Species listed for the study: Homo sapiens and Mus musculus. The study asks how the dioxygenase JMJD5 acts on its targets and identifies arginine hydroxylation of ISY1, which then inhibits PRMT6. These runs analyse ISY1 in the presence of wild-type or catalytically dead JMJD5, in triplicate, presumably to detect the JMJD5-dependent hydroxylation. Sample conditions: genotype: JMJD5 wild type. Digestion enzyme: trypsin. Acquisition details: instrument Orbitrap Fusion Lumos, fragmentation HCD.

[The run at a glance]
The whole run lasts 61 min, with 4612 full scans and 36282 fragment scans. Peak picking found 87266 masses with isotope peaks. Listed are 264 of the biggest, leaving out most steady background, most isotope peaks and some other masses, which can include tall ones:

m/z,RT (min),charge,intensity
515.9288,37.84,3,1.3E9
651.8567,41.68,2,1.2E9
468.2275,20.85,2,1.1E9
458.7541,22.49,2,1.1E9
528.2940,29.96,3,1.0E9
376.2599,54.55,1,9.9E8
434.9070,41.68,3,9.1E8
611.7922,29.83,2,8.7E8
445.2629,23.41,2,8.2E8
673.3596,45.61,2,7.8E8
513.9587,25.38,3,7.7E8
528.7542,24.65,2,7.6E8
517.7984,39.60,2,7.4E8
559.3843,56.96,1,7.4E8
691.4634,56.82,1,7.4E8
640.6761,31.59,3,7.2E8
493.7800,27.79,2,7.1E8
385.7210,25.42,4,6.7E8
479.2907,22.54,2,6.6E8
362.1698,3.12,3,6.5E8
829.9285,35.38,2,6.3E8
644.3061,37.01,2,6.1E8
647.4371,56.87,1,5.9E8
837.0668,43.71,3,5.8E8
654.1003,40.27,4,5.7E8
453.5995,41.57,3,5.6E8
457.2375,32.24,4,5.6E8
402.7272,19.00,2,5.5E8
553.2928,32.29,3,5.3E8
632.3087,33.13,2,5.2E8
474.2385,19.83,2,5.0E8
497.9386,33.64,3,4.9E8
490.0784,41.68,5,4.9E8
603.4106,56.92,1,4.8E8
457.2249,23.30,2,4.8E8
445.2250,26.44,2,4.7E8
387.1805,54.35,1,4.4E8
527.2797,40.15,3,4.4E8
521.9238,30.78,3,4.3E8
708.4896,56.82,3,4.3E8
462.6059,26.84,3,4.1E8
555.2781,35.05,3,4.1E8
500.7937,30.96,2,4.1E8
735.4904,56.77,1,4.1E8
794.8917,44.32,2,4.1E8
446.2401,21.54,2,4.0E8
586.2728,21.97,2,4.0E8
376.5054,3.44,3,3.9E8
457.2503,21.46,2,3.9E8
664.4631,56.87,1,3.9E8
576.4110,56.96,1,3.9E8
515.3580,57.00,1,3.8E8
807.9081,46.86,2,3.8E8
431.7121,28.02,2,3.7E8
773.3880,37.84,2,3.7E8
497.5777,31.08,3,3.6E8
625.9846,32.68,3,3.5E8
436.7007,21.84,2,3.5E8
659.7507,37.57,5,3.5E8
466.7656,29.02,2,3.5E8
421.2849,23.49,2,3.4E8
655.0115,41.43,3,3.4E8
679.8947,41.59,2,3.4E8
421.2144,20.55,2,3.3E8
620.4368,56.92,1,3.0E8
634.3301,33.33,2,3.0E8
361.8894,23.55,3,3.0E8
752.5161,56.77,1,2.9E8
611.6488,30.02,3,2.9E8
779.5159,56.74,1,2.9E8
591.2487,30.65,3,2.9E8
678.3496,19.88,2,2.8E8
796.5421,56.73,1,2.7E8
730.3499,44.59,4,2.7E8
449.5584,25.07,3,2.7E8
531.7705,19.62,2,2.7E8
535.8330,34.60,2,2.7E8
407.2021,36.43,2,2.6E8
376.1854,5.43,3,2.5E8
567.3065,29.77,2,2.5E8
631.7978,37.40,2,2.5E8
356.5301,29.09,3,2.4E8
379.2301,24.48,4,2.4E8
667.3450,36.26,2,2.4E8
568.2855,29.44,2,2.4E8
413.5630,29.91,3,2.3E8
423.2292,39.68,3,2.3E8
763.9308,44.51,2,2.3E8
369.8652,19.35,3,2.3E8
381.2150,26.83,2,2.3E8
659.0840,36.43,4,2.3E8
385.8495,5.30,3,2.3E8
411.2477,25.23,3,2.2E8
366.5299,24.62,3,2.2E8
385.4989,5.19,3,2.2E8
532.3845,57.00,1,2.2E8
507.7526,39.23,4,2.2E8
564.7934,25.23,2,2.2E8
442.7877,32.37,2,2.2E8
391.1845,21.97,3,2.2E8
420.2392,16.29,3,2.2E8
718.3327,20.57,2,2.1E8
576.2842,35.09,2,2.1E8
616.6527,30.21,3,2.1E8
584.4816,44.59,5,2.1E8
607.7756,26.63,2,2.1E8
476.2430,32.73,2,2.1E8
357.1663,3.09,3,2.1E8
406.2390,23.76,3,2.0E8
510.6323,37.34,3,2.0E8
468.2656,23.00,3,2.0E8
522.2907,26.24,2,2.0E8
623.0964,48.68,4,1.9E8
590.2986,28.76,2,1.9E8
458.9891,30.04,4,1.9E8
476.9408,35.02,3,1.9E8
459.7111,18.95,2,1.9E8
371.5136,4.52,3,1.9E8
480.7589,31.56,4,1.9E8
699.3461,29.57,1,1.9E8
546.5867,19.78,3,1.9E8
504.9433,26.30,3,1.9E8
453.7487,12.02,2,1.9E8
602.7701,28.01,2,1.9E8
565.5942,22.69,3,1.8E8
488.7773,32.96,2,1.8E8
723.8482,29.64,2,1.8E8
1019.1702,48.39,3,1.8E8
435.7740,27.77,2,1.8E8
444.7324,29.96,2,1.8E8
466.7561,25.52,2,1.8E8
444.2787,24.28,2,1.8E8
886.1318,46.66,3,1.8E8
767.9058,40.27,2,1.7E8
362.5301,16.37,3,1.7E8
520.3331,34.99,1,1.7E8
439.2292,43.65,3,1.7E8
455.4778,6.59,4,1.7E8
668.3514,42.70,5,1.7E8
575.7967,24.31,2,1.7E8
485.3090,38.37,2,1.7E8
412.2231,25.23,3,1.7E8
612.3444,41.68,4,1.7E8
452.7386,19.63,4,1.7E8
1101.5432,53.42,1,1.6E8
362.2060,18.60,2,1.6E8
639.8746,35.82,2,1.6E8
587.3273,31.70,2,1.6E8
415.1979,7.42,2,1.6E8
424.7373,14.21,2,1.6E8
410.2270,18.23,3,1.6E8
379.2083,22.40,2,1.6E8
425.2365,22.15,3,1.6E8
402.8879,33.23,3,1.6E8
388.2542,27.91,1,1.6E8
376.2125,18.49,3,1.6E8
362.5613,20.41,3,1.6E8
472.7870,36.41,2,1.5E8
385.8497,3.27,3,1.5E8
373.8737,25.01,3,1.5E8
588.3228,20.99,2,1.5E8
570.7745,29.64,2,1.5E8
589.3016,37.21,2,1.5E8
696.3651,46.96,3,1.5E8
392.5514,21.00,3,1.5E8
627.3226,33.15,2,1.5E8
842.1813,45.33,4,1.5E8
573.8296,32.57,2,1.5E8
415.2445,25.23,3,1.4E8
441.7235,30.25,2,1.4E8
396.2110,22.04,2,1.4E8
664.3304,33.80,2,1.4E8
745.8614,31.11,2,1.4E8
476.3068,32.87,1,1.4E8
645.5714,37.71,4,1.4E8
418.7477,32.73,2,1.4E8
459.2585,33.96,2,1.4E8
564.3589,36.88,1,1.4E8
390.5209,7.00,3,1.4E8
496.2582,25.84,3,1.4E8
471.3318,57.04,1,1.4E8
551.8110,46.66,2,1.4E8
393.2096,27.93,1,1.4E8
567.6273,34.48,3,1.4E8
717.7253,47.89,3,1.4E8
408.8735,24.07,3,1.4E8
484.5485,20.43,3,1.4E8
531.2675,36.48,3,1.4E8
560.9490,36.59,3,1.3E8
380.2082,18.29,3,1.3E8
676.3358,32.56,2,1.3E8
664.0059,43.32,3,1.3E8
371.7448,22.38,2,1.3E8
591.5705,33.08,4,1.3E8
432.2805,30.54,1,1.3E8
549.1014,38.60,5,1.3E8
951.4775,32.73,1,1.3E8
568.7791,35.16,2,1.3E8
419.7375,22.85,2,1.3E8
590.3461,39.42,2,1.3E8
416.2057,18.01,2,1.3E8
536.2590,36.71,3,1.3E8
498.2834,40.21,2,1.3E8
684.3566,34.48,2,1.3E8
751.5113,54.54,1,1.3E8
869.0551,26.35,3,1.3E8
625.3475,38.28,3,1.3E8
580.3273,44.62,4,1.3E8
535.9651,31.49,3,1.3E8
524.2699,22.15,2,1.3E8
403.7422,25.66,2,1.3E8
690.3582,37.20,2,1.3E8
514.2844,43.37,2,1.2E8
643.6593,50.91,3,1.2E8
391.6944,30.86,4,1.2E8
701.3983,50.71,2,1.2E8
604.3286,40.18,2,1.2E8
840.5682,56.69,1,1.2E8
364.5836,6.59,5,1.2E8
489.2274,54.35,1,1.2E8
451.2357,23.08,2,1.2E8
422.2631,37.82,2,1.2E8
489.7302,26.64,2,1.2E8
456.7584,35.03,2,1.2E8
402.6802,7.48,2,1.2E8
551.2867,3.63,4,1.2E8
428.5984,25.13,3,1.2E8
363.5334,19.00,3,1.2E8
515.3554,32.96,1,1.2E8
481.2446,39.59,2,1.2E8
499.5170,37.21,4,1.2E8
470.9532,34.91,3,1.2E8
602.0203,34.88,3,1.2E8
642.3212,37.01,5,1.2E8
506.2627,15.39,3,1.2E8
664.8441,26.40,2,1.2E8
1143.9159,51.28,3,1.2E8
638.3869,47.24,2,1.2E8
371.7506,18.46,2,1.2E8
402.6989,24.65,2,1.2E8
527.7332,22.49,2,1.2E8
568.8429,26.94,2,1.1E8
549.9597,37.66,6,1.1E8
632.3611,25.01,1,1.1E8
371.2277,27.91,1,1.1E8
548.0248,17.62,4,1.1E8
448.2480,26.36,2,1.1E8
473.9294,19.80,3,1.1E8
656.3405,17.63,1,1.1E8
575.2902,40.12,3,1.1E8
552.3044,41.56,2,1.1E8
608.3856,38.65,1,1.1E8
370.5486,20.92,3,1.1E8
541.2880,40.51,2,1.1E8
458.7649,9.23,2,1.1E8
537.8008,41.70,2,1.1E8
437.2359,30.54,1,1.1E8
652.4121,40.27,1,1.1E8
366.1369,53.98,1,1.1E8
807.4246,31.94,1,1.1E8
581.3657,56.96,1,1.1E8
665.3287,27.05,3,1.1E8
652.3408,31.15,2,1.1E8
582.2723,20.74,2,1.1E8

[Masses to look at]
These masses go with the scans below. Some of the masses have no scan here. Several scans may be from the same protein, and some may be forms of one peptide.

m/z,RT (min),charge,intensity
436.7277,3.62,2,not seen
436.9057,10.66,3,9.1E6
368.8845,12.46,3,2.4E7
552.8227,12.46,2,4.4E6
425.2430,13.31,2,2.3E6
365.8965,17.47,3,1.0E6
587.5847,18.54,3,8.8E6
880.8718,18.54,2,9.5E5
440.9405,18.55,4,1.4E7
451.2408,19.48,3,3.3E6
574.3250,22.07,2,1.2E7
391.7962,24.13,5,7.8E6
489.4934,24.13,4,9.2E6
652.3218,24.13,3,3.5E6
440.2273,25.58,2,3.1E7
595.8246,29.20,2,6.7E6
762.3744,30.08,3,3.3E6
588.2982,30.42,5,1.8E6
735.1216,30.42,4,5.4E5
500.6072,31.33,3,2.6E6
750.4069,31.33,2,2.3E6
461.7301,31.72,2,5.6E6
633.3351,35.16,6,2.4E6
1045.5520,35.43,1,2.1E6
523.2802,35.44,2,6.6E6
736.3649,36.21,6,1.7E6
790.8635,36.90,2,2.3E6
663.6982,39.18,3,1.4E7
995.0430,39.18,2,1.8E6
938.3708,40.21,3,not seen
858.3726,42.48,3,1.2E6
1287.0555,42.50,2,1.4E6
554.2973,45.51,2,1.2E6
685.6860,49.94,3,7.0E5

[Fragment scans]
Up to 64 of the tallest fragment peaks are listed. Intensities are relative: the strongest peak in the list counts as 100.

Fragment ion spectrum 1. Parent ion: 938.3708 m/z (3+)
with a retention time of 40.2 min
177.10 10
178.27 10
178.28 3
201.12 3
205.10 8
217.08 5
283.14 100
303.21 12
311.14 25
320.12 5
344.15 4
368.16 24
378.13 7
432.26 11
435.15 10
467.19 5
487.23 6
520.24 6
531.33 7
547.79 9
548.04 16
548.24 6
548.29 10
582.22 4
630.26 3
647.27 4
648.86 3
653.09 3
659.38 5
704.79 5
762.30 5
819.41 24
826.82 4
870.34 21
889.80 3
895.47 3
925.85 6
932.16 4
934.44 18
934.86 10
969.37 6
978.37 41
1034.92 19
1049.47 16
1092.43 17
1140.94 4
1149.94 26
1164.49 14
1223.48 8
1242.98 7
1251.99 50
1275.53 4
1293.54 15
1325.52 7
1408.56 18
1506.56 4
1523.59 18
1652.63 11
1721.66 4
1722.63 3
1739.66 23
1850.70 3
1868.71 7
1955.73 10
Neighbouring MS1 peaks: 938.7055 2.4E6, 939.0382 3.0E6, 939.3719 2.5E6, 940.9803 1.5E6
Peptide: YFGFDDLSESEDDEDDDC[Carbamidomethyl]QVERK, probability 99%
Source protein: Wings apart-like protein homolog (WAPL, Q7Z5K2)
Peaks accounted for: 303.21 [y2], 432.26 [y3], 531.33 [y4], 659.38 [y5], 819.41 [y6], 934.44 [y7], 1049.47 [y8], 1164.49 [y9], 1293.54 [y10], 647.27 [y10++], 1408.56 [y11], 704.79 [y11++], 1523.59 [y12], 762.30 [y12++], 1652.63 [y13], 826.82 [y13++], 1739.66 [y14], 870.34 [y14++], 1868.71 [y15], 934.86 [y15++], 1955.73 [y16], 978.37 [y16++], 1034.92 [y17++], 1092.43 [y18++], 1149.94 [y19++], 1223.48 [y20++], 1251.99 [y21++], 1325.52 [y22++], 311.14 [b2], 368.16 [b3], 630.26 [b5], 1275.53 [y10-H2O], 1506.56 [y12-NH3], 1721.66 [y14-H2O], 1722.63 [y14-NH3], 1850.70 [y15-H2O], 925.85 [y15-H2O++], 969.37 [y16-H2O++], 1140.94 [y19-H2O++], 1242.98 [y21-H2O++], 283.14 [a2], 177.10 [internal FG-CO], 201.12 [internal LS], 205.10 [internal FG], 217.08 [internal SE], 320.12 [internal GFD], 344.15 [internal DDL], 378.13 [internal FDD], 435.15 [internal GFDD], 467.19 [internal FGFD]

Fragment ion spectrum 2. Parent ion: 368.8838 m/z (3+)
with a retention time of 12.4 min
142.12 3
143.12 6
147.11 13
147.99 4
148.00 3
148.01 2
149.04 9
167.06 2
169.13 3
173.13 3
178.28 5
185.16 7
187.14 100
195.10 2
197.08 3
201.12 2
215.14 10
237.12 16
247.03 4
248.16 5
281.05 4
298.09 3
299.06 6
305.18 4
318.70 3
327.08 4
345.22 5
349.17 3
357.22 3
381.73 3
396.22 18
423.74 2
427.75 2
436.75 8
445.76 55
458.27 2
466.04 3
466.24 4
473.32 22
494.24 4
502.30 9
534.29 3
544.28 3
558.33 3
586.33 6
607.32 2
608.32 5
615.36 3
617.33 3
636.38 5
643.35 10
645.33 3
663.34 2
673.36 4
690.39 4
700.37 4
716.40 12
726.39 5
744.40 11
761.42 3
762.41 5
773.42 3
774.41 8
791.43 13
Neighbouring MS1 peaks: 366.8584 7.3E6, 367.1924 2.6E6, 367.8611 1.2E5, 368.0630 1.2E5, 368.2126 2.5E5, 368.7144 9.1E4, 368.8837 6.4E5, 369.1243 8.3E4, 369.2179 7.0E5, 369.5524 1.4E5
Peptide: TLVTRTQGTK, probability 99%
Source protein: Small ribosomal subunit protein eS1 (RPS3A, P61247)
Peaks accounted for: 147.11 [y1], 248.16 [y2], 305.18 [y3], 534.29 [y5], 690.39 [y6], 791.43 [y7], 396.22 [y7++], 445.76 [y8++], 502.30 [y9++], 215.14 [b2], 673.36 [y6-NH3], 773.42 [y7-H2O], 774.41 [y7-NH3], 436.75 [y8-H2O++], 187.14 [a2], 173.13 [internal VT-CO], 201.12 [internal VT], 357.22 [internal VTR], 458.27 [internal VTRT]

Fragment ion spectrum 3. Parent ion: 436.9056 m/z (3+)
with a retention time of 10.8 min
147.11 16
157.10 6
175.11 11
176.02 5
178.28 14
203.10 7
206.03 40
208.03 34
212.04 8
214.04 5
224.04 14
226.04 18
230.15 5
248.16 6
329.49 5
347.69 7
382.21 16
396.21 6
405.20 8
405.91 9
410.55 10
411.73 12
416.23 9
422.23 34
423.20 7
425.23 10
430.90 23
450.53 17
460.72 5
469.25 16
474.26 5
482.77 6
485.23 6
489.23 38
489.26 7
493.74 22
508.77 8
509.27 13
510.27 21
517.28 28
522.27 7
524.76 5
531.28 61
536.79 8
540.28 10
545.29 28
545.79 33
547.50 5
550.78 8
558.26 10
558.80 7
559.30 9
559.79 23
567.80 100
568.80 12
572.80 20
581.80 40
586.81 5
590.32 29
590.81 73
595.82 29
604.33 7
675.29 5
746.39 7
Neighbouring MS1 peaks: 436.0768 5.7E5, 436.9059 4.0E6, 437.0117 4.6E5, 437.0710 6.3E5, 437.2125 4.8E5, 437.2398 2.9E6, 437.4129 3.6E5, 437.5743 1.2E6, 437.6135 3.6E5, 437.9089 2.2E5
Peptide: TTTRFRPSNTK, probability 99%
Source protein: Wings apart-like protein homolog (WAPL, Q7Z5K2)
Peaks accounted for: 147.11 [y1], 248.16 [y2], 425.23 [y7++], 604.33 [y10++], 203.10 [b2], 382.21 [b6++], 474.26 [b8++], 531.28 [b9++], 581.80 [b10++], 230.15 [y2-H2O], 416.23 [y7-H2O++], 545.29 [y9-NH3++], 595.82 [y10-NH3++], 746.39 [b6-NH3], 422.23 [b7-NH3++], 522.27 [b9-H2O++], 572.80 [b10-H2O++], 175.11 [a2], 430.90 [prec-H2O+++], 545.79 [y9-NH3++ isotope]

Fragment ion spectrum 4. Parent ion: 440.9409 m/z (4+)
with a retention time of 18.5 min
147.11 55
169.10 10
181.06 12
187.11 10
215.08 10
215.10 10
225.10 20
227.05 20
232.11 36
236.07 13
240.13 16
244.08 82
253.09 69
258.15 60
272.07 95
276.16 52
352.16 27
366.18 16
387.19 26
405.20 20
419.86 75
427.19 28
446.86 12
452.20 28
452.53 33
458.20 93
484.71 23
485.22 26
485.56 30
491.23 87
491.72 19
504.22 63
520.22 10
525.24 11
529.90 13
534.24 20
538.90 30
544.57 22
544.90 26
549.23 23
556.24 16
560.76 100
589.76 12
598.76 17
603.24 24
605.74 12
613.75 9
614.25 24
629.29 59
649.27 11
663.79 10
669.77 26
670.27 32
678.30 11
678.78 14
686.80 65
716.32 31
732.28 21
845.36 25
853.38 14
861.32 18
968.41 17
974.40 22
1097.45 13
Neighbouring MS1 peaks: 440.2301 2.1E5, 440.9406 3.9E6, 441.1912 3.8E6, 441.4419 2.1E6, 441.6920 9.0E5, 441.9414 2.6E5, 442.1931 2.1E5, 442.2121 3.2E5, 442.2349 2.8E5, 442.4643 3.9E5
Peptide: EC[Carbamidomethyl]VDHLSRDEDEEK, probability 99%
Source protein: Wings apart-like protein homolog (WAPL, Q7Z5K2)
Peaks accounted for: 147.11 [y1], 276.16 [y2], 405.20 [y3], 520.22 [y4], 649.27 [y5], 504.22 [y8++], 560.76 [y9++], 629.29 [y10++], 419.86 [y10+++], 686.80 [y11++], 458.20 [y11+++], 491.23 [y12+++], 544.57 [y13+++], 678.78 [b11++], 258.15 [y2-H2O], 387.19 [y3-H2O], 272.07 [b2-H2O], 669.77 [b11-H2O++], 187.11 [internal VD-CO], 215.10 [internal VD], 225.10 [internal DH-CO], 253.09 [internal DH], 352.16 [internal VDH], 366.18 [internal DHL], 544.90 [y13+++ isotope], 670.27 [b11-H2O++ isotope]

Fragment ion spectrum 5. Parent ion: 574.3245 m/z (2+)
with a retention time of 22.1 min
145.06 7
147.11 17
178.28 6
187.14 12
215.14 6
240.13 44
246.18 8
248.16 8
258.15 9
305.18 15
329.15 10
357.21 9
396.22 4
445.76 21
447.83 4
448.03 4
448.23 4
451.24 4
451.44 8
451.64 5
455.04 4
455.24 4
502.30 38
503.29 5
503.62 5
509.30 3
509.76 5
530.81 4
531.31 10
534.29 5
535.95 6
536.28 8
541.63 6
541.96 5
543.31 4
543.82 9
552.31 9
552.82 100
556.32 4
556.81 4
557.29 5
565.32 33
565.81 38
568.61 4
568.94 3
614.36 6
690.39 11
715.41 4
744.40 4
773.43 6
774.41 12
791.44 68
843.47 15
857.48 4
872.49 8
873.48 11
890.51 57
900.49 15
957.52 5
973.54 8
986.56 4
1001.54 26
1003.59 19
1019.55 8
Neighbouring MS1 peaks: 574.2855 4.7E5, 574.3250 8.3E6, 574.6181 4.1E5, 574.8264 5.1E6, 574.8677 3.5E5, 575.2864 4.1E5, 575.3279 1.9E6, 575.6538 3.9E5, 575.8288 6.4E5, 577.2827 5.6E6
Compared with scan 2, the neutral mass is about 43.00 Da heavier. The peaks in common include scan 2's y2, y3, y5, y6, y7, y7++, y8++ and y9++. Shifted by that mass: scan 2's b2 to 258.15.
Peptide: [Carbamyl]-TLVTRTQGTK, probability 90%
Source protein: Small ribosomal subunit protein eS1 (RPS3A, P61247)
Peaks accounted for: 147.11 [y1], 248.16 [y2], 305.18 [y3], 534.29 [y5], 690.39 [y6], 791.44 [y7], 396.22 [y7++], 890.51 [y8], 445.76 [y8++], 1003.59 [y9], 502.30 [y9++], 145.06 [b1], 258.15 [b2], 357.21 [b3], 614.36 [b5], 715.41 [b6], 843.47 [b7], 900.49 [b8], 1001.54 [b9], 773.43 [y7-H2O], 774.41 [y7-NH3], 872.49 [y8-H2O], 873.48 [y8-NH3], 986.56 [y9-NH3], 240.13 [b2-H2O], 973.54 [a9], 565.32 [prec-H2O++], 565.81 [prec-NH3++]

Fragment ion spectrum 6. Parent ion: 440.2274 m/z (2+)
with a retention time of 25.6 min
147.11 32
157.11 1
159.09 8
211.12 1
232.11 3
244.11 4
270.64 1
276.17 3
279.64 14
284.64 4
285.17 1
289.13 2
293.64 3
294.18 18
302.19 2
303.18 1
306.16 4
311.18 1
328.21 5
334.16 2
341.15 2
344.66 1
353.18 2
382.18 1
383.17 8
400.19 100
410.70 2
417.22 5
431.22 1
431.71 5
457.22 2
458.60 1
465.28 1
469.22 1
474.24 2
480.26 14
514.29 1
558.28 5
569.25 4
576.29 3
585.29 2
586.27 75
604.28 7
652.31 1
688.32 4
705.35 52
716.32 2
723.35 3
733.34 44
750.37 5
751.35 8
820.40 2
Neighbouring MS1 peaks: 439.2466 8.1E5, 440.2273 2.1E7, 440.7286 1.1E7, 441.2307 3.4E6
Peptide: RAGDWFK, probability 99%
Source protein: Wings apart-like protein homolog (WAPL, Q7Z5K2)
Peaks accounted for: 147.11 [y1], 294.18 [y2], 480.26 [y3], 652.31 [y5], 723.35 [y6], 285.17 [b3], 400.19 [b4], 586.27 [b5], 293.64 [b5++], 733.34 [b6], 276.17 [y2-H2O], 211.12 [b2-NH3], 382.18 [b4-H2O], 383.17 [b4-NH3], 569.25 [b5-NH3], 284.64 [b5-H2O++], 716.32 [b6-NH3], 558.28 [a5], 705.35 [a6], 431.22 [prec-H2O++], 431.71 [prec-NH3++], 306.16 [internal WF-CO], 334.16 [internal WF], 159.09 [imm. W]

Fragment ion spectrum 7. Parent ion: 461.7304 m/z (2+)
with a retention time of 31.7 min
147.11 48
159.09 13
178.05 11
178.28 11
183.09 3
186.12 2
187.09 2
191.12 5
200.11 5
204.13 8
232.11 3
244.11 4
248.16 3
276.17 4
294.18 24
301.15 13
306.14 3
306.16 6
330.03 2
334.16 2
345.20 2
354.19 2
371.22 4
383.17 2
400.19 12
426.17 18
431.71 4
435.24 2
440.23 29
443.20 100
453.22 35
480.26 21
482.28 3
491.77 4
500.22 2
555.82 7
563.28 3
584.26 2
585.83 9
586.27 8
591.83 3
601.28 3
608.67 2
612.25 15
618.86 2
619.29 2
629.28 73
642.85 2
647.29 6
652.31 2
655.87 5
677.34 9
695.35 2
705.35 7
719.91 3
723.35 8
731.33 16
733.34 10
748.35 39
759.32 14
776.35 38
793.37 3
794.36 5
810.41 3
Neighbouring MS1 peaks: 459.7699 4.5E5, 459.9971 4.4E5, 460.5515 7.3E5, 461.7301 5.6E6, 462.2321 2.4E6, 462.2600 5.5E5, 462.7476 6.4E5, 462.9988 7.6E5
Relative to scan 6, the neutral mass is about 43.01 Da heavier. Recurring here: that scan's y1, y2, y3, y5 and y6. Shifted by that mass: that scan's b4 to 443.20, b5 to 629.28, b6 to 776.35.
Peptide: [Carbamyl]-RAGDWFK, probability 90%
Source protein: Wings apart-like protein homolog (WAPL, Q7Z5K2)
Peaks accounted for: 147.11 [y1], 294.18 [y2], 480.26 [y3], 652.31 [y5], 723.35 [y6], 200.11 [b1], 443.20 [b4], 629.28 [b5], 776.35 [b6], 276.17 [y2-H2O], 426.17 [b4-NH3], 612.25 [b5-NH3], 306.14 [b5-H2O++], 759.32 [b6-NH3], 601.28 [a5], 748.35 [a6], 453.22 [prec-NH3++], 306.16 [internal WF-CO], 334.16 [internal WF], 159.09 [imm. W]

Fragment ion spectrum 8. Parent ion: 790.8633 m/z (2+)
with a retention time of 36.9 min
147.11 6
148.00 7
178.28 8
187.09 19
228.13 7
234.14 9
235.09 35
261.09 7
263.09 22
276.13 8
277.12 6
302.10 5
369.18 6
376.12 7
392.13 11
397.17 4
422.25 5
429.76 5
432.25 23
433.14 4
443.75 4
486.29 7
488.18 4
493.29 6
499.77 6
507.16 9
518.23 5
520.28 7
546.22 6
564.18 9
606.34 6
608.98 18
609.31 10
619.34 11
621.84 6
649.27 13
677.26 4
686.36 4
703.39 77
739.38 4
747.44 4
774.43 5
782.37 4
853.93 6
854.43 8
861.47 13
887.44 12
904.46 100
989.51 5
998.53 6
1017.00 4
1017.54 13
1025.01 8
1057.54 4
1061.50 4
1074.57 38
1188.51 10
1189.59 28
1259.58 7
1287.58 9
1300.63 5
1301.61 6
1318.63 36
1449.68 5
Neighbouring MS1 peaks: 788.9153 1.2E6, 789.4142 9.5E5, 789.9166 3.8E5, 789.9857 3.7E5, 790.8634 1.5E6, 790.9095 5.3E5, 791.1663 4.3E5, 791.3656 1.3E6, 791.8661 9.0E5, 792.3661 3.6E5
Peptide: MMEDGINSPGRVQF, probability 99%
Source protein: Isoform 3 of Hyccin (HYCC1, Q9BYI3-3)
Peaks accounted for: 606.34 [y5], 703.39 [y6], 904.46 [y8], 1017.54 [y9], 1074.57 [y10], 1189.59 [y11], 1318.63 [y12], 1449.68 [y13], 263.09 [b2], 392.13 [b3], 507.16 [b4], 564.18 [b5], 677.26 [b6], 1188.51 [b11], 1287.58 [b12], 276.13 [y2-H2O], 277.12 [y2-NH3], 686.36 [y6-NH3], 887.44 [y8-NH3], 1057.54 [y10-NH3], 1300.63 [y12-H2O], 1301.61 [y12-NH3], 235.09 [a2], 649.27 [a6], 1259.58 [a12], 228.13 [internal IN], 261.09 [internal ME], 302.10 [internal EDG], 376.12 [internal MED], 433.14 [internal MEDG]

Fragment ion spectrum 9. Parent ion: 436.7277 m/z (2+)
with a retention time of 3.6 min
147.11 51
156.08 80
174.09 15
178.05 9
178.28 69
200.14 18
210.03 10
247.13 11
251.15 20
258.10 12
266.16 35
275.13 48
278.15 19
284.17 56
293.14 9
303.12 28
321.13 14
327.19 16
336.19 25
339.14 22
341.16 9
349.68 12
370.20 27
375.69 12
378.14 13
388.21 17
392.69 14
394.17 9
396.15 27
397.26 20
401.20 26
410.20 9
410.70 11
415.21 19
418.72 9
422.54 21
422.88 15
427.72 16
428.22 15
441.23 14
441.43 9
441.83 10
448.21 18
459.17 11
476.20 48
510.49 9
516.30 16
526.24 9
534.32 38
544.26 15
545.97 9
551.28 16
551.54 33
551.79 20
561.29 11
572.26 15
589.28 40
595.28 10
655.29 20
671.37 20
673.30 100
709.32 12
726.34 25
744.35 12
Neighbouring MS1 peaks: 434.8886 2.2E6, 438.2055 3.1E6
Peptide: NSHHIHK, probability 99%
Source protein: Wings apart-like protein homolog (WAPL, Q7Z5K2)
Peaks accounted for: 147.11 [y1], 284.17 [y2], 397.26 [y3], 534.32 [y4], 671.37 [y5], 336.19 [y5++], 339.14 [b3], 476.20 [b4], 589.28 [b5], 726.34 [b6], 266.16 [y2-H2O], 516.30 [y4-H2O], 321.13 [b3-H2O], 459.17 [b4-NH3], 572.26 [b5-NH3], 709.32 [b6-NH3], 174.09 [a2], 448.21 [a4], 561.29 [a5], 427.72 [prec-H2O++], 428.22 [prec-NH3++], 388.21 [internal HHI]

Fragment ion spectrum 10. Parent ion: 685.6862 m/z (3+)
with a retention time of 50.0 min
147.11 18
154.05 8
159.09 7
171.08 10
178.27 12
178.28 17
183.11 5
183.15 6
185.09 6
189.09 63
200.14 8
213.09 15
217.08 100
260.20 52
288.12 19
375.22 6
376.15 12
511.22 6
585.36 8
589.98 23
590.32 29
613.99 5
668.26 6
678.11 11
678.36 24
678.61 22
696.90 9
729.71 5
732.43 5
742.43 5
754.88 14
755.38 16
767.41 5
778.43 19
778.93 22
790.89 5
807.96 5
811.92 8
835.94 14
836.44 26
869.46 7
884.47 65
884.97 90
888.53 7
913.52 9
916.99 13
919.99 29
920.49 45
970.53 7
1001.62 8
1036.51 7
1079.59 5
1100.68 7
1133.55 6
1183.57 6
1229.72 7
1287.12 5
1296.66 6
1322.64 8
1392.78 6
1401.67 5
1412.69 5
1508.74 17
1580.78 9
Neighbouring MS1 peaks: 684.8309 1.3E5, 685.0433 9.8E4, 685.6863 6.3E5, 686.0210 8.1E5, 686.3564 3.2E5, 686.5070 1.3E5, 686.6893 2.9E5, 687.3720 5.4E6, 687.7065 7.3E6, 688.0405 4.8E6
Peptide: SEAPDYYEVIRFPIDLK, probability 99%
Source protein: Histone acetyltransferase KAT2A (KAT2A, Q92830)
Peaks accounted for: 147.11 [y1], 260.20 [y2], 375.22 [y3], 585.36 [y5], 732.43 [y6], 888.53 [y7], 1001.62 [y8], 1100.68 [y9], 1229.72 [y10], 1392.78 [y11], 696.90 [y11++], 778.43 [y12++], 835.94 [y13++], 884.47 [y14++], 589.98 [y14+++], 919.99 [y15++], 217.08 [b2], 288.12 [b3], 189.09 [a2], 185.09 [internal PD-CO], 213.09 [internal PD], 376.15 [internal PDY], 668.26 [internal PDYYE], 590.32 [y14+++ isotope], 778.93 [y12++ isotope], 836.44 [y13++ isotope], 884.97 [y14++ isotope], 920.49 [y15++ isotope]

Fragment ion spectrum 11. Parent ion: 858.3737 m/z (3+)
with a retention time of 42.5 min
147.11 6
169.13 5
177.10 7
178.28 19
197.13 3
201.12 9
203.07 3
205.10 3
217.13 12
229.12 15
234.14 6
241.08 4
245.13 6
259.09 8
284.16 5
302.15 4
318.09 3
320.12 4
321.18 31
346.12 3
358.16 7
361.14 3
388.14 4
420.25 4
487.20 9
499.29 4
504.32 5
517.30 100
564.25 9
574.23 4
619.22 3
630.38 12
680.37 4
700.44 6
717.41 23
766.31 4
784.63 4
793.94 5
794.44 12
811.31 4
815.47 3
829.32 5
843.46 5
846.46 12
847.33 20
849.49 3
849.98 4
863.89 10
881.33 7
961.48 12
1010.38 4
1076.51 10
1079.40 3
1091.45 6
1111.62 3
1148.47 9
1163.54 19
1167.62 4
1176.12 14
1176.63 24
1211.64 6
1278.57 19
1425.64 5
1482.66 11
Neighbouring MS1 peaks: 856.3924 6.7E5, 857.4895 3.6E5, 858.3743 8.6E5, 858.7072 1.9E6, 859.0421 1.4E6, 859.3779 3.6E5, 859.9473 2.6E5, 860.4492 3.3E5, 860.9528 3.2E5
Peptide: VEEESTGDPFGFDSDDESLPVSSK, probability 99%
Source protein: Wings apart-like protein homolog (WAPL, Q7Z5K2)
Peaks accounted for: 147.11 [y1], 234.14 [y2], 321.18 [y3], 420.25 [y4], 517.30 [y5], 630.38 [y6], 717.41 [y7], 846.46 [y8], 961.48 [y9], 1076.51 [y10], 1163.54 [y11], 1278.57 [y12], 1425.64 [y13], 1482.66 [y14], 863.89 [y16++], 229.12 [b2], 358.16 [b3], 487.20 [b4], 574.23 [b5], 847.33 [b8], 1091.45 [b10], 1148.47 [b11], 499.29 [y5-H2O], 829.32 [b8-H2O], 201.12 [a2], 169.13 [internal PV-CO], 177.10 [internal FG-CO], 197.13 [internal PV], 203.07 [internal DS], 205.10 [internal FG], 217.13 [internal PF-CO], 241.08 [internal EE-H2O], 245.13 [internal PF], 259.09 [internal EE], 284.16 [internal PVS], 302.15 [internal PFG], 318.09 [internal DSD], 320.12 [internal GFD], 346.12 [internal EES], 361.14 [internal STGD], 388.14 [internal EEE], 564.25 [internal PFGFD]

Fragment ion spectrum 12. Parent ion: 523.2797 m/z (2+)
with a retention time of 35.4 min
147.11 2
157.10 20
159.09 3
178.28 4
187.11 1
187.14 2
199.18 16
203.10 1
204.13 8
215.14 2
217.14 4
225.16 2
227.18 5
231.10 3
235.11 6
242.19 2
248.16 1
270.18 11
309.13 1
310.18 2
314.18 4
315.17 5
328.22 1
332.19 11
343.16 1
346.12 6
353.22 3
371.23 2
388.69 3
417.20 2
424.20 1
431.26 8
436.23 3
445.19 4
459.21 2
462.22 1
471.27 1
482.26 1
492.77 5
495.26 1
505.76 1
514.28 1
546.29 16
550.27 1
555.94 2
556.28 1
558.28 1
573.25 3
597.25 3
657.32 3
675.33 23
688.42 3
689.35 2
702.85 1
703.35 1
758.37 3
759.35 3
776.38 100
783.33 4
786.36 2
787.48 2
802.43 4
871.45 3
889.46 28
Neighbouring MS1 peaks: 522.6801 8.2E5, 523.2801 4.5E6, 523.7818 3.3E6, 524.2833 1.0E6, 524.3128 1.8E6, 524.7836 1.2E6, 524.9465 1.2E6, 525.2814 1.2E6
Peptide: [Carbamyl]-LITEDVQGK, probability 85%
Source protein: Small ribosomal subunit protein eS1 (RPS3A, P61247)
Peaks accounted for: 147.11 [y1], 204.13 [y2], 332.19 [y3], 431.26 [y4], 546.29 [y5], 675.33 [y6], 776.38 [y7], 388.69 [y7++], 889.46 [y8], 157.10 [b1], 270.18 [b2], 371.23 [b3], 187.11 [y2-NH3], 314.18 [y3-H2O], 315.17 [y3-NH3], 657.32 [y6-H2O], 758.37 [y7-H2O], 759.35 [y7-NH3], 871.45 [y8-H2O], 436.23 [y8-H2O++], 353.22 [b3-H2O], 482.26 [b4-H2O], 242.19 [a2], 514.28 [prec-H2O++], 187.14 [internal IT-CO], 203.10 [internal TE-CO], 215.14 [internal IT], 231.10 [internal TE], 343.16 [internal DVQ], 346.12 [internal TED], 445.19 [internal TEDV], 459.21 [internal ITED]

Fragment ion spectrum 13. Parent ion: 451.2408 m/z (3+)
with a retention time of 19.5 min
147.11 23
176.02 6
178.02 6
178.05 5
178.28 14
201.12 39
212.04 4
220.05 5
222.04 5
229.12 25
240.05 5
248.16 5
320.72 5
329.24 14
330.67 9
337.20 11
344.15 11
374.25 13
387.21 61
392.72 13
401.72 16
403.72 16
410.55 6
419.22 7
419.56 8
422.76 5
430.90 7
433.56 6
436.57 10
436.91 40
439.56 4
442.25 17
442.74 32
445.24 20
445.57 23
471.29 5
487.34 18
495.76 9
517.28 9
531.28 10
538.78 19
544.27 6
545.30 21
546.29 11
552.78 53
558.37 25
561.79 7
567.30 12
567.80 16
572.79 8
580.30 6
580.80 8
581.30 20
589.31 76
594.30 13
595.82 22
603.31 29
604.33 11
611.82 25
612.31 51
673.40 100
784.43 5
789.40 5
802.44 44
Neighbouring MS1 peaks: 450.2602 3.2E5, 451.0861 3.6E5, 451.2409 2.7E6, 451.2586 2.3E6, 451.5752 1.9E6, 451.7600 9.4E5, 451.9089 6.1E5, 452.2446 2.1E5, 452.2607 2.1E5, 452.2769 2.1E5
Compared with scan 3, the neutral mass is about 43.01 Da heavier. Shared peaks include that scan's y1, y2 and y10++. Shifted by that mass, divided by the ion's charge: that scan's b6++ to 403.72, b8++ to 495.76, b9++ to 552.78, b10++ to 603.31.
Peptide: [Carbamyl]-TTTRFRPSNTK, probability 85%
Source protein: Wings apart-like protein homolog (WAPL, Q7Z5K2)
Peaks accounted for: 147.11 [y1], 248.16 [y2], 546.29 [y5], 604.33 [y10++], 403.72 [b6++], 495.76 [b8++], 552.78 [b9++], 603.31 [b10++], 545.30 [y9-NH3++], 595.82 [y10-NH3++], 789.40 [b6-NH3], 544.27 [b9-NH3++], 594.30 [b10-H2O++], 445.24 [prec-H2O+++], 445.57 [prec-NH3+++]

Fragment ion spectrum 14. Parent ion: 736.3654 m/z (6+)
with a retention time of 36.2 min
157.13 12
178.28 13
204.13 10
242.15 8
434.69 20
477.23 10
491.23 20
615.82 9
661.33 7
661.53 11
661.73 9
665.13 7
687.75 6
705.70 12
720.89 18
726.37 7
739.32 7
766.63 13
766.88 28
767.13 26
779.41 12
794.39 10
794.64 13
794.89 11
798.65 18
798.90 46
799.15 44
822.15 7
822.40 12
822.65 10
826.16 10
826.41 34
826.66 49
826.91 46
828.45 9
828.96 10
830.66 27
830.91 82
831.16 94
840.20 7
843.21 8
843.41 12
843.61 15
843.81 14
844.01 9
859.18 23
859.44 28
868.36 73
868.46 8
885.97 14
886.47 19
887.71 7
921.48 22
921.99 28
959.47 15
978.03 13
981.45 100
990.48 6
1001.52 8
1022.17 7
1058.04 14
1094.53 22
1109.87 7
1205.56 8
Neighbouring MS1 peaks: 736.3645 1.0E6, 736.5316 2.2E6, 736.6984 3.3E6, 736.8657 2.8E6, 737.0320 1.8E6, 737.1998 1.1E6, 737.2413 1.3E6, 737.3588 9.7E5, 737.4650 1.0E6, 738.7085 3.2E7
Peptide: ALQHC[Carbamidomethyl]EELIQQYNRAEDSIC[Carbamidomethyl]LADSKPLPHQNVTNHVGK, probability 90%
Source protein: Wings apart-like protein homolog (WAPL, Q7Z5K2)
Peaks accounted for: 204.13 [y2], 868.46 [y8], 615.82 [y11++], 720.89 [y13++], 828.45 [y15++], 885.97 [y16++], 921.48 [y17++], 978.03 [y18++], 1058.04 [y19++], 705.70 [y19+++], 739.32 [b6], 868.36 [b7], 434.69 [b7++], 981.45 [b8], 491.23 [b8++], 1094.53 [b9], 1205.56 [b10-NH3], 157.13 [a2], 828.96 [y15++ isotope], 886.47 [y16++ isotope], 921.99 [y17++ isotope]

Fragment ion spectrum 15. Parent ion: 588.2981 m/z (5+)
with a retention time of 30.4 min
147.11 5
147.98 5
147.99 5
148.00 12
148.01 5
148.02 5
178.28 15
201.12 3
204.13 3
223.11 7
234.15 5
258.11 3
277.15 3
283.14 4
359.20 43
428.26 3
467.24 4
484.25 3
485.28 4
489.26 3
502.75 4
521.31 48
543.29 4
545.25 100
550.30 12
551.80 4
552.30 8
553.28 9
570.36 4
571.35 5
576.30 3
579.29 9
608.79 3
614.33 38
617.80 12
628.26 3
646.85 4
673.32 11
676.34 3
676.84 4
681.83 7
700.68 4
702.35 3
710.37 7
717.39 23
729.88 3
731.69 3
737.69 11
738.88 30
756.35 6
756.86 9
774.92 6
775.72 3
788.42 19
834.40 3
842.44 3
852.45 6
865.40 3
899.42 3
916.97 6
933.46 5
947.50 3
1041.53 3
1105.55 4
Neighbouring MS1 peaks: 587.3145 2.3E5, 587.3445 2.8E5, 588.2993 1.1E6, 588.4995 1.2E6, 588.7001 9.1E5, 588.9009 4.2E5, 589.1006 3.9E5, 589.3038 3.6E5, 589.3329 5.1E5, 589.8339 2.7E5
Peptide: GRTLGEIDAQHIQGVQETATDPRTESK, probability 99%
Source protein: Isoform 3 of Hyccin (HYCC1, Q9BYI3-3)
Peaks accounted for: 147.11 [y1], 234.15 [y2], 717.39 [y6], 359.20 [y6++], 933.46 [y8], 467.24 [y8++], 502.75 [y9++], 1105.55 [y10], 553.28 [y10++], 617.80 [y11++], 681.83 [y12++], 737.69 [y20+++], 428.26 [b4], 485.28 [b5], 614.33 [b6], 842.44 [b8], 1041.53 [b10], 710.37 [b13++], 738.88 [b14++], 788.42 [b15++], 852.45 [b16++], 916.97 [b17++], 608.79 [y11-H2O++], 673.32 [y12-NH3++], 729.88 [b14-H2O++], 258.11 [internal QE], 484.25 [internal PRTE]

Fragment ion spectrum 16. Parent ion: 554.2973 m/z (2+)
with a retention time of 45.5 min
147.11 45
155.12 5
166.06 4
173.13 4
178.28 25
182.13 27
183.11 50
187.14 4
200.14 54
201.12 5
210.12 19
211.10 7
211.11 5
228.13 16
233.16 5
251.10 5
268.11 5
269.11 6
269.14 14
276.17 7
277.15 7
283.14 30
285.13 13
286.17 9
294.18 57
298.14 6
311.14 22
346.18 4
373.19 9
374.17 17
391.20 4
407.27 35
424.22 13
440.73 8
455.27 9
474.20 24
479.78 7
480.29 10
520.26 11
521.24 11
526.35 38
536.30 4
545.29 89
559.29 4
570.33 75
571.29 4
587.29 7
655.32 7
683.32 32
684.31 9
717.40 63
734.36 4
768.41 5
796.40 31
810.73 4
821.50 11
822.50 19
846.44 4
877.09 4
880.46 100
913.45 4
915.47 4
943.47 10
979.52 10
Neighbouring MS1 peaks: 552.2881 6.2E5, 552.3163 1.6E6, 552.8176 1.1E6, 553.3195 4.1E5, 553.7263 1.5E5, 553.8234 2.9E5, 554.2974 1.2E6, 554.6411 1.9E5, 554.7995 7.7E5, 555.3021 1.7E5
Peptide: QVYFYLFK, probability 99%
Source protein: Histone acetyltransferase KAT2A (KAT2A, Q92830) (or a close relative)
Peaks accounted for: 147.11 [y1], 294.18 [y2], 407.27 [y3], 570.33 [y4], 717.40 [y5], 880.46 [y6], 440.73 [y6++], 979.52 [y7], 228.13 [b2], 391.20 [b3], 276.17 [y2-H2O], 277.15 [y2-NH3], 210.12 [b2-H2O], 211.11 [b2-NH3], 373.19 [b3-H2O], 374.17 [b3-NH3], 520.26 [b4-H2O], 521.24 [b4-NH3], 683.32 [b5-H2O], 684.31 [b5-NH3], 796.40 [b6-H2O], 943.47 [b7-H2O], 200.14 [a2], 545.29 [prec-H2O++], 283.14 [internal YF-CO], 311.14 [internal YF], 424.22 [internal FYL], 474.20 [internal YFY], 571.29 [internal FYLF], 587.29 [internal YFYL]

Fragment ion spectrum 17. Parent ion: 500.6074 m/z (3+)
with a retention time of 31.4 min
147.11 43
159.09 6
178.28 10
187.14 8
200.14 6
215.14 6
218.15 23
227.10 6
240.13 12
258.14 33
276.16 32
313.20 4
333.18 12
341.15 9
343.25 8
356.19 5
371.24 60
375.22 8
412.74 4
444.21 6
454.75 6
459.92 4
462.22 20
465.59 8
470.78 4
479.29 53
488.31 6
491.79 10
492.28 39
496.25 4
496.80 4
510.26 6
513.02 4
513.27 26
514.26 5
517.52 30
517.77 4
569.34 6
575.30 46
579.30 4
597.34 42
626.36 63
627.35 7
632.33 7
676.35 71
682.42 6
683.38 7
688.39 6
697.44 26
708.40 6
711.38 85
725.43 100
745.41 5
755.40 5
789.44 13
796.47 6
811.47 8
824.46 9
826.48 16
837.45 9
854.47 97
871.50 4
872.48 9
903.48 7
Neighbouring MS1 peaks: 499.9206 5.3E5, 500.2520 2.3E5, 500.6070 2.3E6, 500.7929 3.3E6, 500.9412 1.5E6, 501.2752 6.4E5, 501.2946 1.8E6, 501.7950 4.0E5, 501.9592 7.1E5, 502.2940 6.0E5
Peptide: RTLPENLTLEDAK, probability 99%
Source protein: Histone acetyltransferase KAT2A (KAT2A, Q92830)
Peaks accounted for: 147.11 [y1], 218.15 [y2], 333.18 [y3], 462.22 [y4], 575.30 [y5], 676.35 [y6], 789.44 [y7], 903.48 [y8], 371.24 [b3], 597.34 [b5], 711.38 [b6], 356.19 [b6++], 824.46 [b7], 412.74 [b7++], 200.14 [y2-H2O], 444.21 [y4-H2O], 454.75 [b8-NH3++], 343.25 [a3], 569.34 [a5], 683.38 [a6], 796.47 [a7], 341.15 [internal PEN]

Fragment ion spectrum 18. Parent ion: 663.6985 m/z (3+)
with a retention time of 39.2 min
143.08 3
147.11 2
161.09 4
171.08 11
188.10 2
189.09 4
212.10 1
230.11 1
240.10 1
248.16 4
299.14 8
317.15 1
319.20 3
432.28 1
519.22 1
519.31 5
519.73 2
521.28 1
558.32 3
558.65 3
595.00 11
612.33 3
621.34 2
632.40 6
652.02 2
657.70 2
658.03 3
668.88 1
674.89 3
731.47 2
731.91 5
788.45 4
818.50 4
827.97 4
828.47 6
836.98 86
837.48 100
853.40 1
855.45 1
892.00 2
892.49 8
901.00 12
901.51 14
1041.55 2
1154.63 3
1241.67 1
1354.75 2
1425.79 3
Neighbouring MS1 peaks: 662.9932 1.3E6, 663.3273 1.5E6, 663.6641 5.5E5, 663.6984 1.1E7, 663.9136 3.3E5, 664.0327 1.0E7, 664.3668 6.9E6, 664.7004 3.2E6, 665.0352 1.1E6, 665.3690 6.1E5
Peptide: STQPLNTRC[Carbamidomethyl]LSVISLATK, probability 99%
Source protein: Wings apart-like protein homolog (WAPL, Q7Z5K2)
Peaks accounted for: 147.11 [y1], 248.16 [y2], 319.20 [y3], 432.28 [y4], 519.31 [y5], 632.40 [y6], 731.47 [y7], 818.50 [y8], 674.89 [y12++], 731.91 [y13++], 788.45 [y14++], 836.98 [y15++], 558.32 [y15+++], 901.00 [y16++], 189.09 [b2], 317.15 [b3], 827.97 [y15-H2O++], 828.47 [y15-NH3++], 892.00 [y16-H2O++], 892.49 [y16-NH3++], 171.08 [b2-H2O], 299.14 [b3-H2O], 161.09 [a2], 657.70 [prec-H2O+++], 658.03 [prec-NH3+++], 212.10 [internal TQ-H2O], 230.11 [internal TQ], 558.65 [y15+++ isotope], 837.48 [y15++ isotope], 901.51 [y16++ isotope]

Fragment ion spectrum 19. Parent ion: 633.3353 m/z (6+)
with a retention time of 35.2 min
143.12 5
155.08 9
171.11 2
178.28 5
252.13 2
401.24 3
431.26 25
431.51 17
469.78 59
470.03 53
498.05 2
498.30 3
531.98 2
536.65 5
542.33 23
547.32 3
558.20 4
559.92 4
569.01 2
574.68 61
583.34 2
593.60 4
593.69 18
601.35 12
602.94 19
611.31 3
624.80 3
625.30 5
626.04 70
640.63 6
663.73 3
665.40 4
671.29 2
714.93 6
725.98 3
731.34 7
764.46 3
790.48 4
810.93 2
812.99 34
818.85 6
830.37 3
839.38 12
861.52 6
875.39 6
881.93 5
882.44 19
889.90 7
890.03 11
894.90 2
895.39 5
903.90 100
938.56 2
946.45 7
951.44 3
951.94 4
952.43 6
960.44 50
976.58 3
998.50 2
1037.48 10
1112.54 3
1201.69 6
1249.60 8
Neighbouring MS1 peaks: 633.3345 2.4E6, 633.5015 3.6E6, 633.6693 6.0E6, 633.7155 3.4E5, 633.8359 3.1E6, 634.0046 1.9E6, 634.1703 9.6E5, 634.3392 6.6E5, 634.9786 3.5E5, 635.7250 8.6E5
Peptide: AVYNARHWNHPDSEELPGPPVVKPQSVTVRLSSK, probability 99%
Source protein: Wings apart-like protein homolog (WAPL, Q7Z5K2)
Peaks accounted for: 790.48 [y7], 976.58 [y9], 1201.69 [y11], 601.35 [y11++], 401.24 [y11+++], 665.40 [y12++], 714.93 [y13++], 764.46 [y14++], 812.99 [y15++], 542.33 [y15+++], 861.52 [y16++], 574.68 [y16+++], 890.03 [y17++], 593.69 [y17+++], 938.56 [y18++], 626.04 [y18+++], 663.73 [y19+++], 171.11 [b2], 998.50 [b8], 1112.54 [b9], 1249.60 [b10], 625.30 [b10++], 731.34 [b12++], 839.38 [b14++], 559.92 [b14+++], 903.90 [b15++], 602.94 [b15+++], 960.44 [b16++], 640.63 [b16+++], 1037.48 [b18++], 830.37 [b14-H2O++], 894.90 [b15-H2O++], 895.39 [b15-NH3++], 951.44 [b16-H2O++], 951.94 [b16-NH3++], 143.12 [a2], 155.08 [internal PG], 252.13 [internal PGP], 547.32 [internal PGPPVV], 558.20 [internal PDSEE], 671.29 [internal PDSEEL], 952.43 [b16-NH3++ isotope]

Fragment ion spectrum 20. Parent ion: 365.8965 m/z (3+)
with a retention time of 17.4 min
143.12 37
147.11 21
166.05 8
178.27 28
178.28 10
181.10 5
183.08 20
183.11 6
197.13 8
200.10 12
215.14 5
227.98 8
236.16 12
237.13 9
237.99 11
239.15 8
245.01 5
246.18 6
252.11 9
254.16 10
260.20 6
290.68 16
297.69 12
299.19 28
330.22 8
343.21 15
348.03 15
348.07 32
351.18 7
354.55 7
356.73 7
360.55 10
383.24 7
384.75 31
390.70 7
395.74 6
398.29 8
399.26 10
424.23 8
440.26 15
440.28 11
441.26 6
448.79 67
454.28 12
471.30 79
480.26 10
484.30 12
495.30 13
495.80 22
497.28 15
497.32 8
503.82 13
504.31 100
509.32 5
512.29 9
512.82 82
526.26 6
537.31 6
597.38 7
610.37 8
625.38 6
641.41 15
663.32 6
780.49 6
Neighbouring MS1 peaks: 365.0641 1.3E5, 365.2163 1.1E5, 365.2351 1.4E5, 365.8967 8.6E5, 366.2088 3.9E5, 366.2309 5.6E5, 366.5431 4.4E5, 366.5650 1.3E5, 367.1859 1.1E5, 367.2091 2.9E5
Peptide: AQVRGLPRAK, probability 99%
Source protein: Histone acetyltransferase KAT2A (KAT2A, Q92830)
Peaks accounted for: 147.11 [y1], 471.30 [y4], 236.16 [y4++], 641.41 [y6], 399.26 [y7++], 448.79 [y8++], 512.82 [y9++], 200.10 [b2], 512.29 [b5], 625.38 [b6], 454.28 [y4-NH3], 780.49 [y7-NH3], 440.28 [y8-NH3++], 504.31 [y9-NH3++], 183.08 [b2-NH3], 484.30 [a5], 597.38 [a6], 254.16 [internal PR], 441.26 [internal QVRG]

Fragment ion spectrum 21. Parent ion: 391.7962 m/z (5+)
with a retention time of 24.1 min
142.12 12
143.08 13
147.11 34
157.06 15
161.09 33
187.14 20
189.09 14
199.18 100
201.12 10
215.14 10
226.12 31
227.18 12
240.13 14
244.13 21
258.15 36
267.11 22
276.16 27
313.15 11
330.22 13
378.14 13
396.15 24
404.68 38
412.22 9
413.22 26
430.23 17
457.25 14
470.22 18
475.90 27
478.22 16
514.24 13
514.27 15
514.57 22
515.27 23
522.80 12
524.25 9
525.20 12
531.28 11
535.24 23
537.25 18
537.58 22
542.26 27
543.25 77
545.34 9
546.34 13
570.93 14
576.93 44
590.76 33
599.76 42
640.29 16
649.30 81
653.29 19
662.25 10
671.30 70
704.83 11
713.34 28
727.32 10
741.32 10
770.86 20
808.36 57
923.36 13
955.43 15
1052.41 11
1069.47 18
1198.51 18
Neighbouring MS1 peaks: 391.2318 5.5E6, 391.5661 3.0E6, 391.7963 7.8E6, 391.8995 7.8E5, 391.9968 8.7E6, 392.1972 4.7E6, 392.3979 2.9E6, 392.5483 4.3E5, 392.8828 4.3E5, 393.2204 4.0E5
Peptide: LITSDKVENFHEEHEK, probability 99%
Source protein: Wings apart-like protein homolog (WAPL, Q7Z5K2)
Peaks accounted for: 147.11 [y1], 276.16 [y2], 413.22 [y3], 542.26 [y4], 671.30 [y5], 808.36 [y6], 404.68 [y6++], 955.43 [y7], 478.22 [y7++], 1069.47 [y8], 535.24 [y8++], 1198.51 [y9], 599.76 [y9++], 649.30 [y10++], 713.34 [y11++], 475.90 [y11+++], 770.86 [y12++], 514.24 [y12+++], 543.25 [y13+++], 576.93 [y14+++], 227.18 [b2], 258.15 [y2-H2O], 524.25 [y4-H2O], 653.29 [y5-H2O], 590.76 [y9-H2O++], 640.29 [y10-H2O++], 704.83 [y11-NH3++], 199.18 [a2], 161.09 [internal TS-CO], 187.14 [internal IT-CO], 189.09 [internal TS], 215.14 [internal IT], 244.13 [internal DK], 267.11 [internal HE], 378.14 [internal HEE-H2O], 396.15 [internal HEE], 430.23 [internal SDKV], 525.20 [internal EEHE], 514.57 [y12+++ isotope]

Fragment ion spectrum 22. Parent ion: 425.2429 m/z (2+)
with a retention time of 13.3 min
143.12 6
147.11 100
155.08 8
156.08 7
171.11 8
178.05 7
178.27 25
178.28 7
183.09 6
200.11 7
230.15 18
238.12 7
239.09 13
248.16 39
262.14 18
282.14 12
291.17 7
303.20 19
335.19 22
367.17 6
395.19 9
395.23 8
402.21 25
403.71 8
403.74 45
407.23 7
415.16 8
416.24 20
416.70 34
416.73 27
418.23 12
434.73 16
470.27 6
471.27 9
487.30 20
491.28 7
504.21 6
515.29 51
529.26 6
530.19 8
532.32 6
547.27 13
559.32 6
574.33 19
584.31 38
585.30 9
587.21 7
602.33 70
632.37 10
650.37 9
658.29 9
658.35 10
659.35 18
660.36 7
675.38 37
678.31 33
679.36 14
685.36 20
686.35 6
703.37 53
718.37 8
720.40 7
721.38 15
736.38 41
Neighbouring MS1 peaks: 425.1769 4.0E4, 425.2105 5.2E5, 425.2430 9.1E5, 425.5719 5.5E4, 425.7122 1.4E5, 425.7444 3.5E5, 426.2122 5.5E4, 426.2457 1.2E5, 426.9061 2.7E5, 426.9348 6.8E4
Peptide: [Carbamyl]-RTTLSTK, probability 90%
Source protein: Wings apart-like protein homolog (WAPL, Q7Z5K2)
Peaks accounted for: 147.11 [y1], 248.16 [y2], 335.19 [y3], 650.37 [y6], 200.11 [b1], 402.21 [b3], 515.29 [b4], 602.33 [b5], 703.37 [b6], 230.15 [y2-H2O], 584.31 [b5-H2O], 585.30 [b5-NH3], 685.36 [b6-H2O], 686.35 [b6-NH3], 487.30 [a4], 574.33 [a5], 675.38 [a6], 416.24 [prec-H2O++], 416.73 [prec-NH3++]

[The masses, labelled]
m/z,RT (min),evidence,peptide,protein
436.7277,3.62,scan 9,NSHHIHK,WAPL
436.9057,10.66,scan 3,TTTRFRPSNTK,WAPL
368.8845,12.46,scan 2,TLVTRTQGTK,RPS3A
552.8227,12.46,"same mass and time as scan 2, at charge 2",TLVTRTQGTK,RPS3A
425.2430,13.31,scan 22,[Carbamyl]-RTTLSTK,WAPL
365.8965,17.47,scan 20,AQVRGLPRAK,KAT2A
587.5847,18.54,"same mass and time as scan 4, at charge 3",EC[Carbamidomethyl]VDHLSRDEDEEK,WAPL
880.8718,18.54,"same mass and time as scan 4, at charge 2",EC[Carbamidomethyl]VDHLSRDEDEEK,WAPL
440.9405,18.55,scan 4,EC[Carbamidomethyl]VDHLSRDEDEEK,WAPL
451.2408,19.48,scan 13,[Carbamyl]-TTTRFRPSNTK,WAPL
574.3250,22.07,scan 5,[Carbamyl]-TLVTRTQGTK,RPS3A
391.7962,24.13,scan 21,LITSDKVENFHEEHEK,WAPL
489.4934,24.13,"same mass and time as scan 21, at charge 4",LITSDKVENFHEEHEK,WAPL
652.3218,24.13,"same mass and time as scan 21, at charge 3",LITSDKVENFHEEHEK,WAPL
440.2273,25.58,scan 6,RAGDWFK,WAPL
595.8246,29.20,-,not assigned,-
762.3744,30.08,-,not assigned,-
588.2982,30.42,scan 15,GRTLGEIDAQHIQGVQETATDPRTESK,HYCC1
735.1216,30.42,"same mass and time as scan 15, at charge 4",GRTLGEIDAQHIQGVQETATDPRTESK,HYCC1
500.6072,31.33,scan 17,RTLPENLTLEDAK,KAT2A
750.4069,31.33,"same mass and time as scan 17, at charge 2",RTLPENLTLEDAK,KAT2A
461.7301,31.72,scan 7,[Carbamyl]-RAGDWFK,WAPL
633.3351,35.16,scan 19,AVYNARHWNHPDSEELPGPPVVKPQSVTVRLSSK,WAPL
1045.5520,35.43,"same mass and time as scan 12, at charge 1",[Carbamyl]-LITEDVQGK,RPS3A
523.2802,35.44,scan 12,[Carbamyl]-LITEDVQGK,RPS3A
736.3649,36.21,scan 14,ALQHC[Carbamidomethyl]EELIQQYNRAEDSIC[Carbamidomethyl]LADSKPLPHQNVTNHVGK,WAPL
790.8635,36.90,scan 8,MMEDGINSPGRVQF,HYCC1
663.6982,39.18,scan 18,STQPLNTRC[Carbamidomethyl]LSVISLATK,WAPL
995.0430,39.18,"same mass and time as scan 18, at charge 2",STQPLNTRC[Carbamidomethyl]LSVISLATK,WAPL
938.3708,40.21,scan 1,YFGFDDLSESEDDEDDDC[Carbamidomethyl]QVERK,WAPL
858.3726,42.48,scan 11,VEEESTGDPFGFDSDDESLPVSSK,WAPL
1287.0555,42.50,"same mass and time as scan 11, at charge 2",VEEESTGDPFGFDSDDESLPVSSK,WAPL
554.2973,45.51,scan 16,QVYFYLFK,KAT2A (or a close relative)
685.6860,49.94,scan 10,SEAPDYYEVIRFPIDLK,KAT2A

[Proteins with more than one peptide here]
- Scans 1, 3, 4, 6, 7, 9, 11, 13, 14, 18, 19, 21 and 22: 11 peptides of Wings apart-like protein homolog (WAPL, Q7Z5K2). These scans cover residues 28-34, 64-87, 163-185, 409-419, 452-474, 553-586, 667-684, 806-812, 830-843 and 887-924 of its 1190 residues.
- Scans 2, 5 and 12: 2 peptides of Small ribosomal subunit protein eS1 (RPS3A, P61247). These scans cover residues 47-56 and 86-94 of its 264 residues.
- Scans 8 and 15: 2 peptides of Isoform 3 of Hyccin (HYCC1, Q9BYI3-3). These scans cover residues 366-392 and 406-419 of its 419 residues.
- Scans 10, 16, 17 and 20: 4 peptides of Histone acetyltransferase KAT2A (KAT2A, Q92830). These scans cover residues 92-101, 196-203, 434-446 and 760-776 of its 837 residues. 1 of the peptides could also come from a close relative.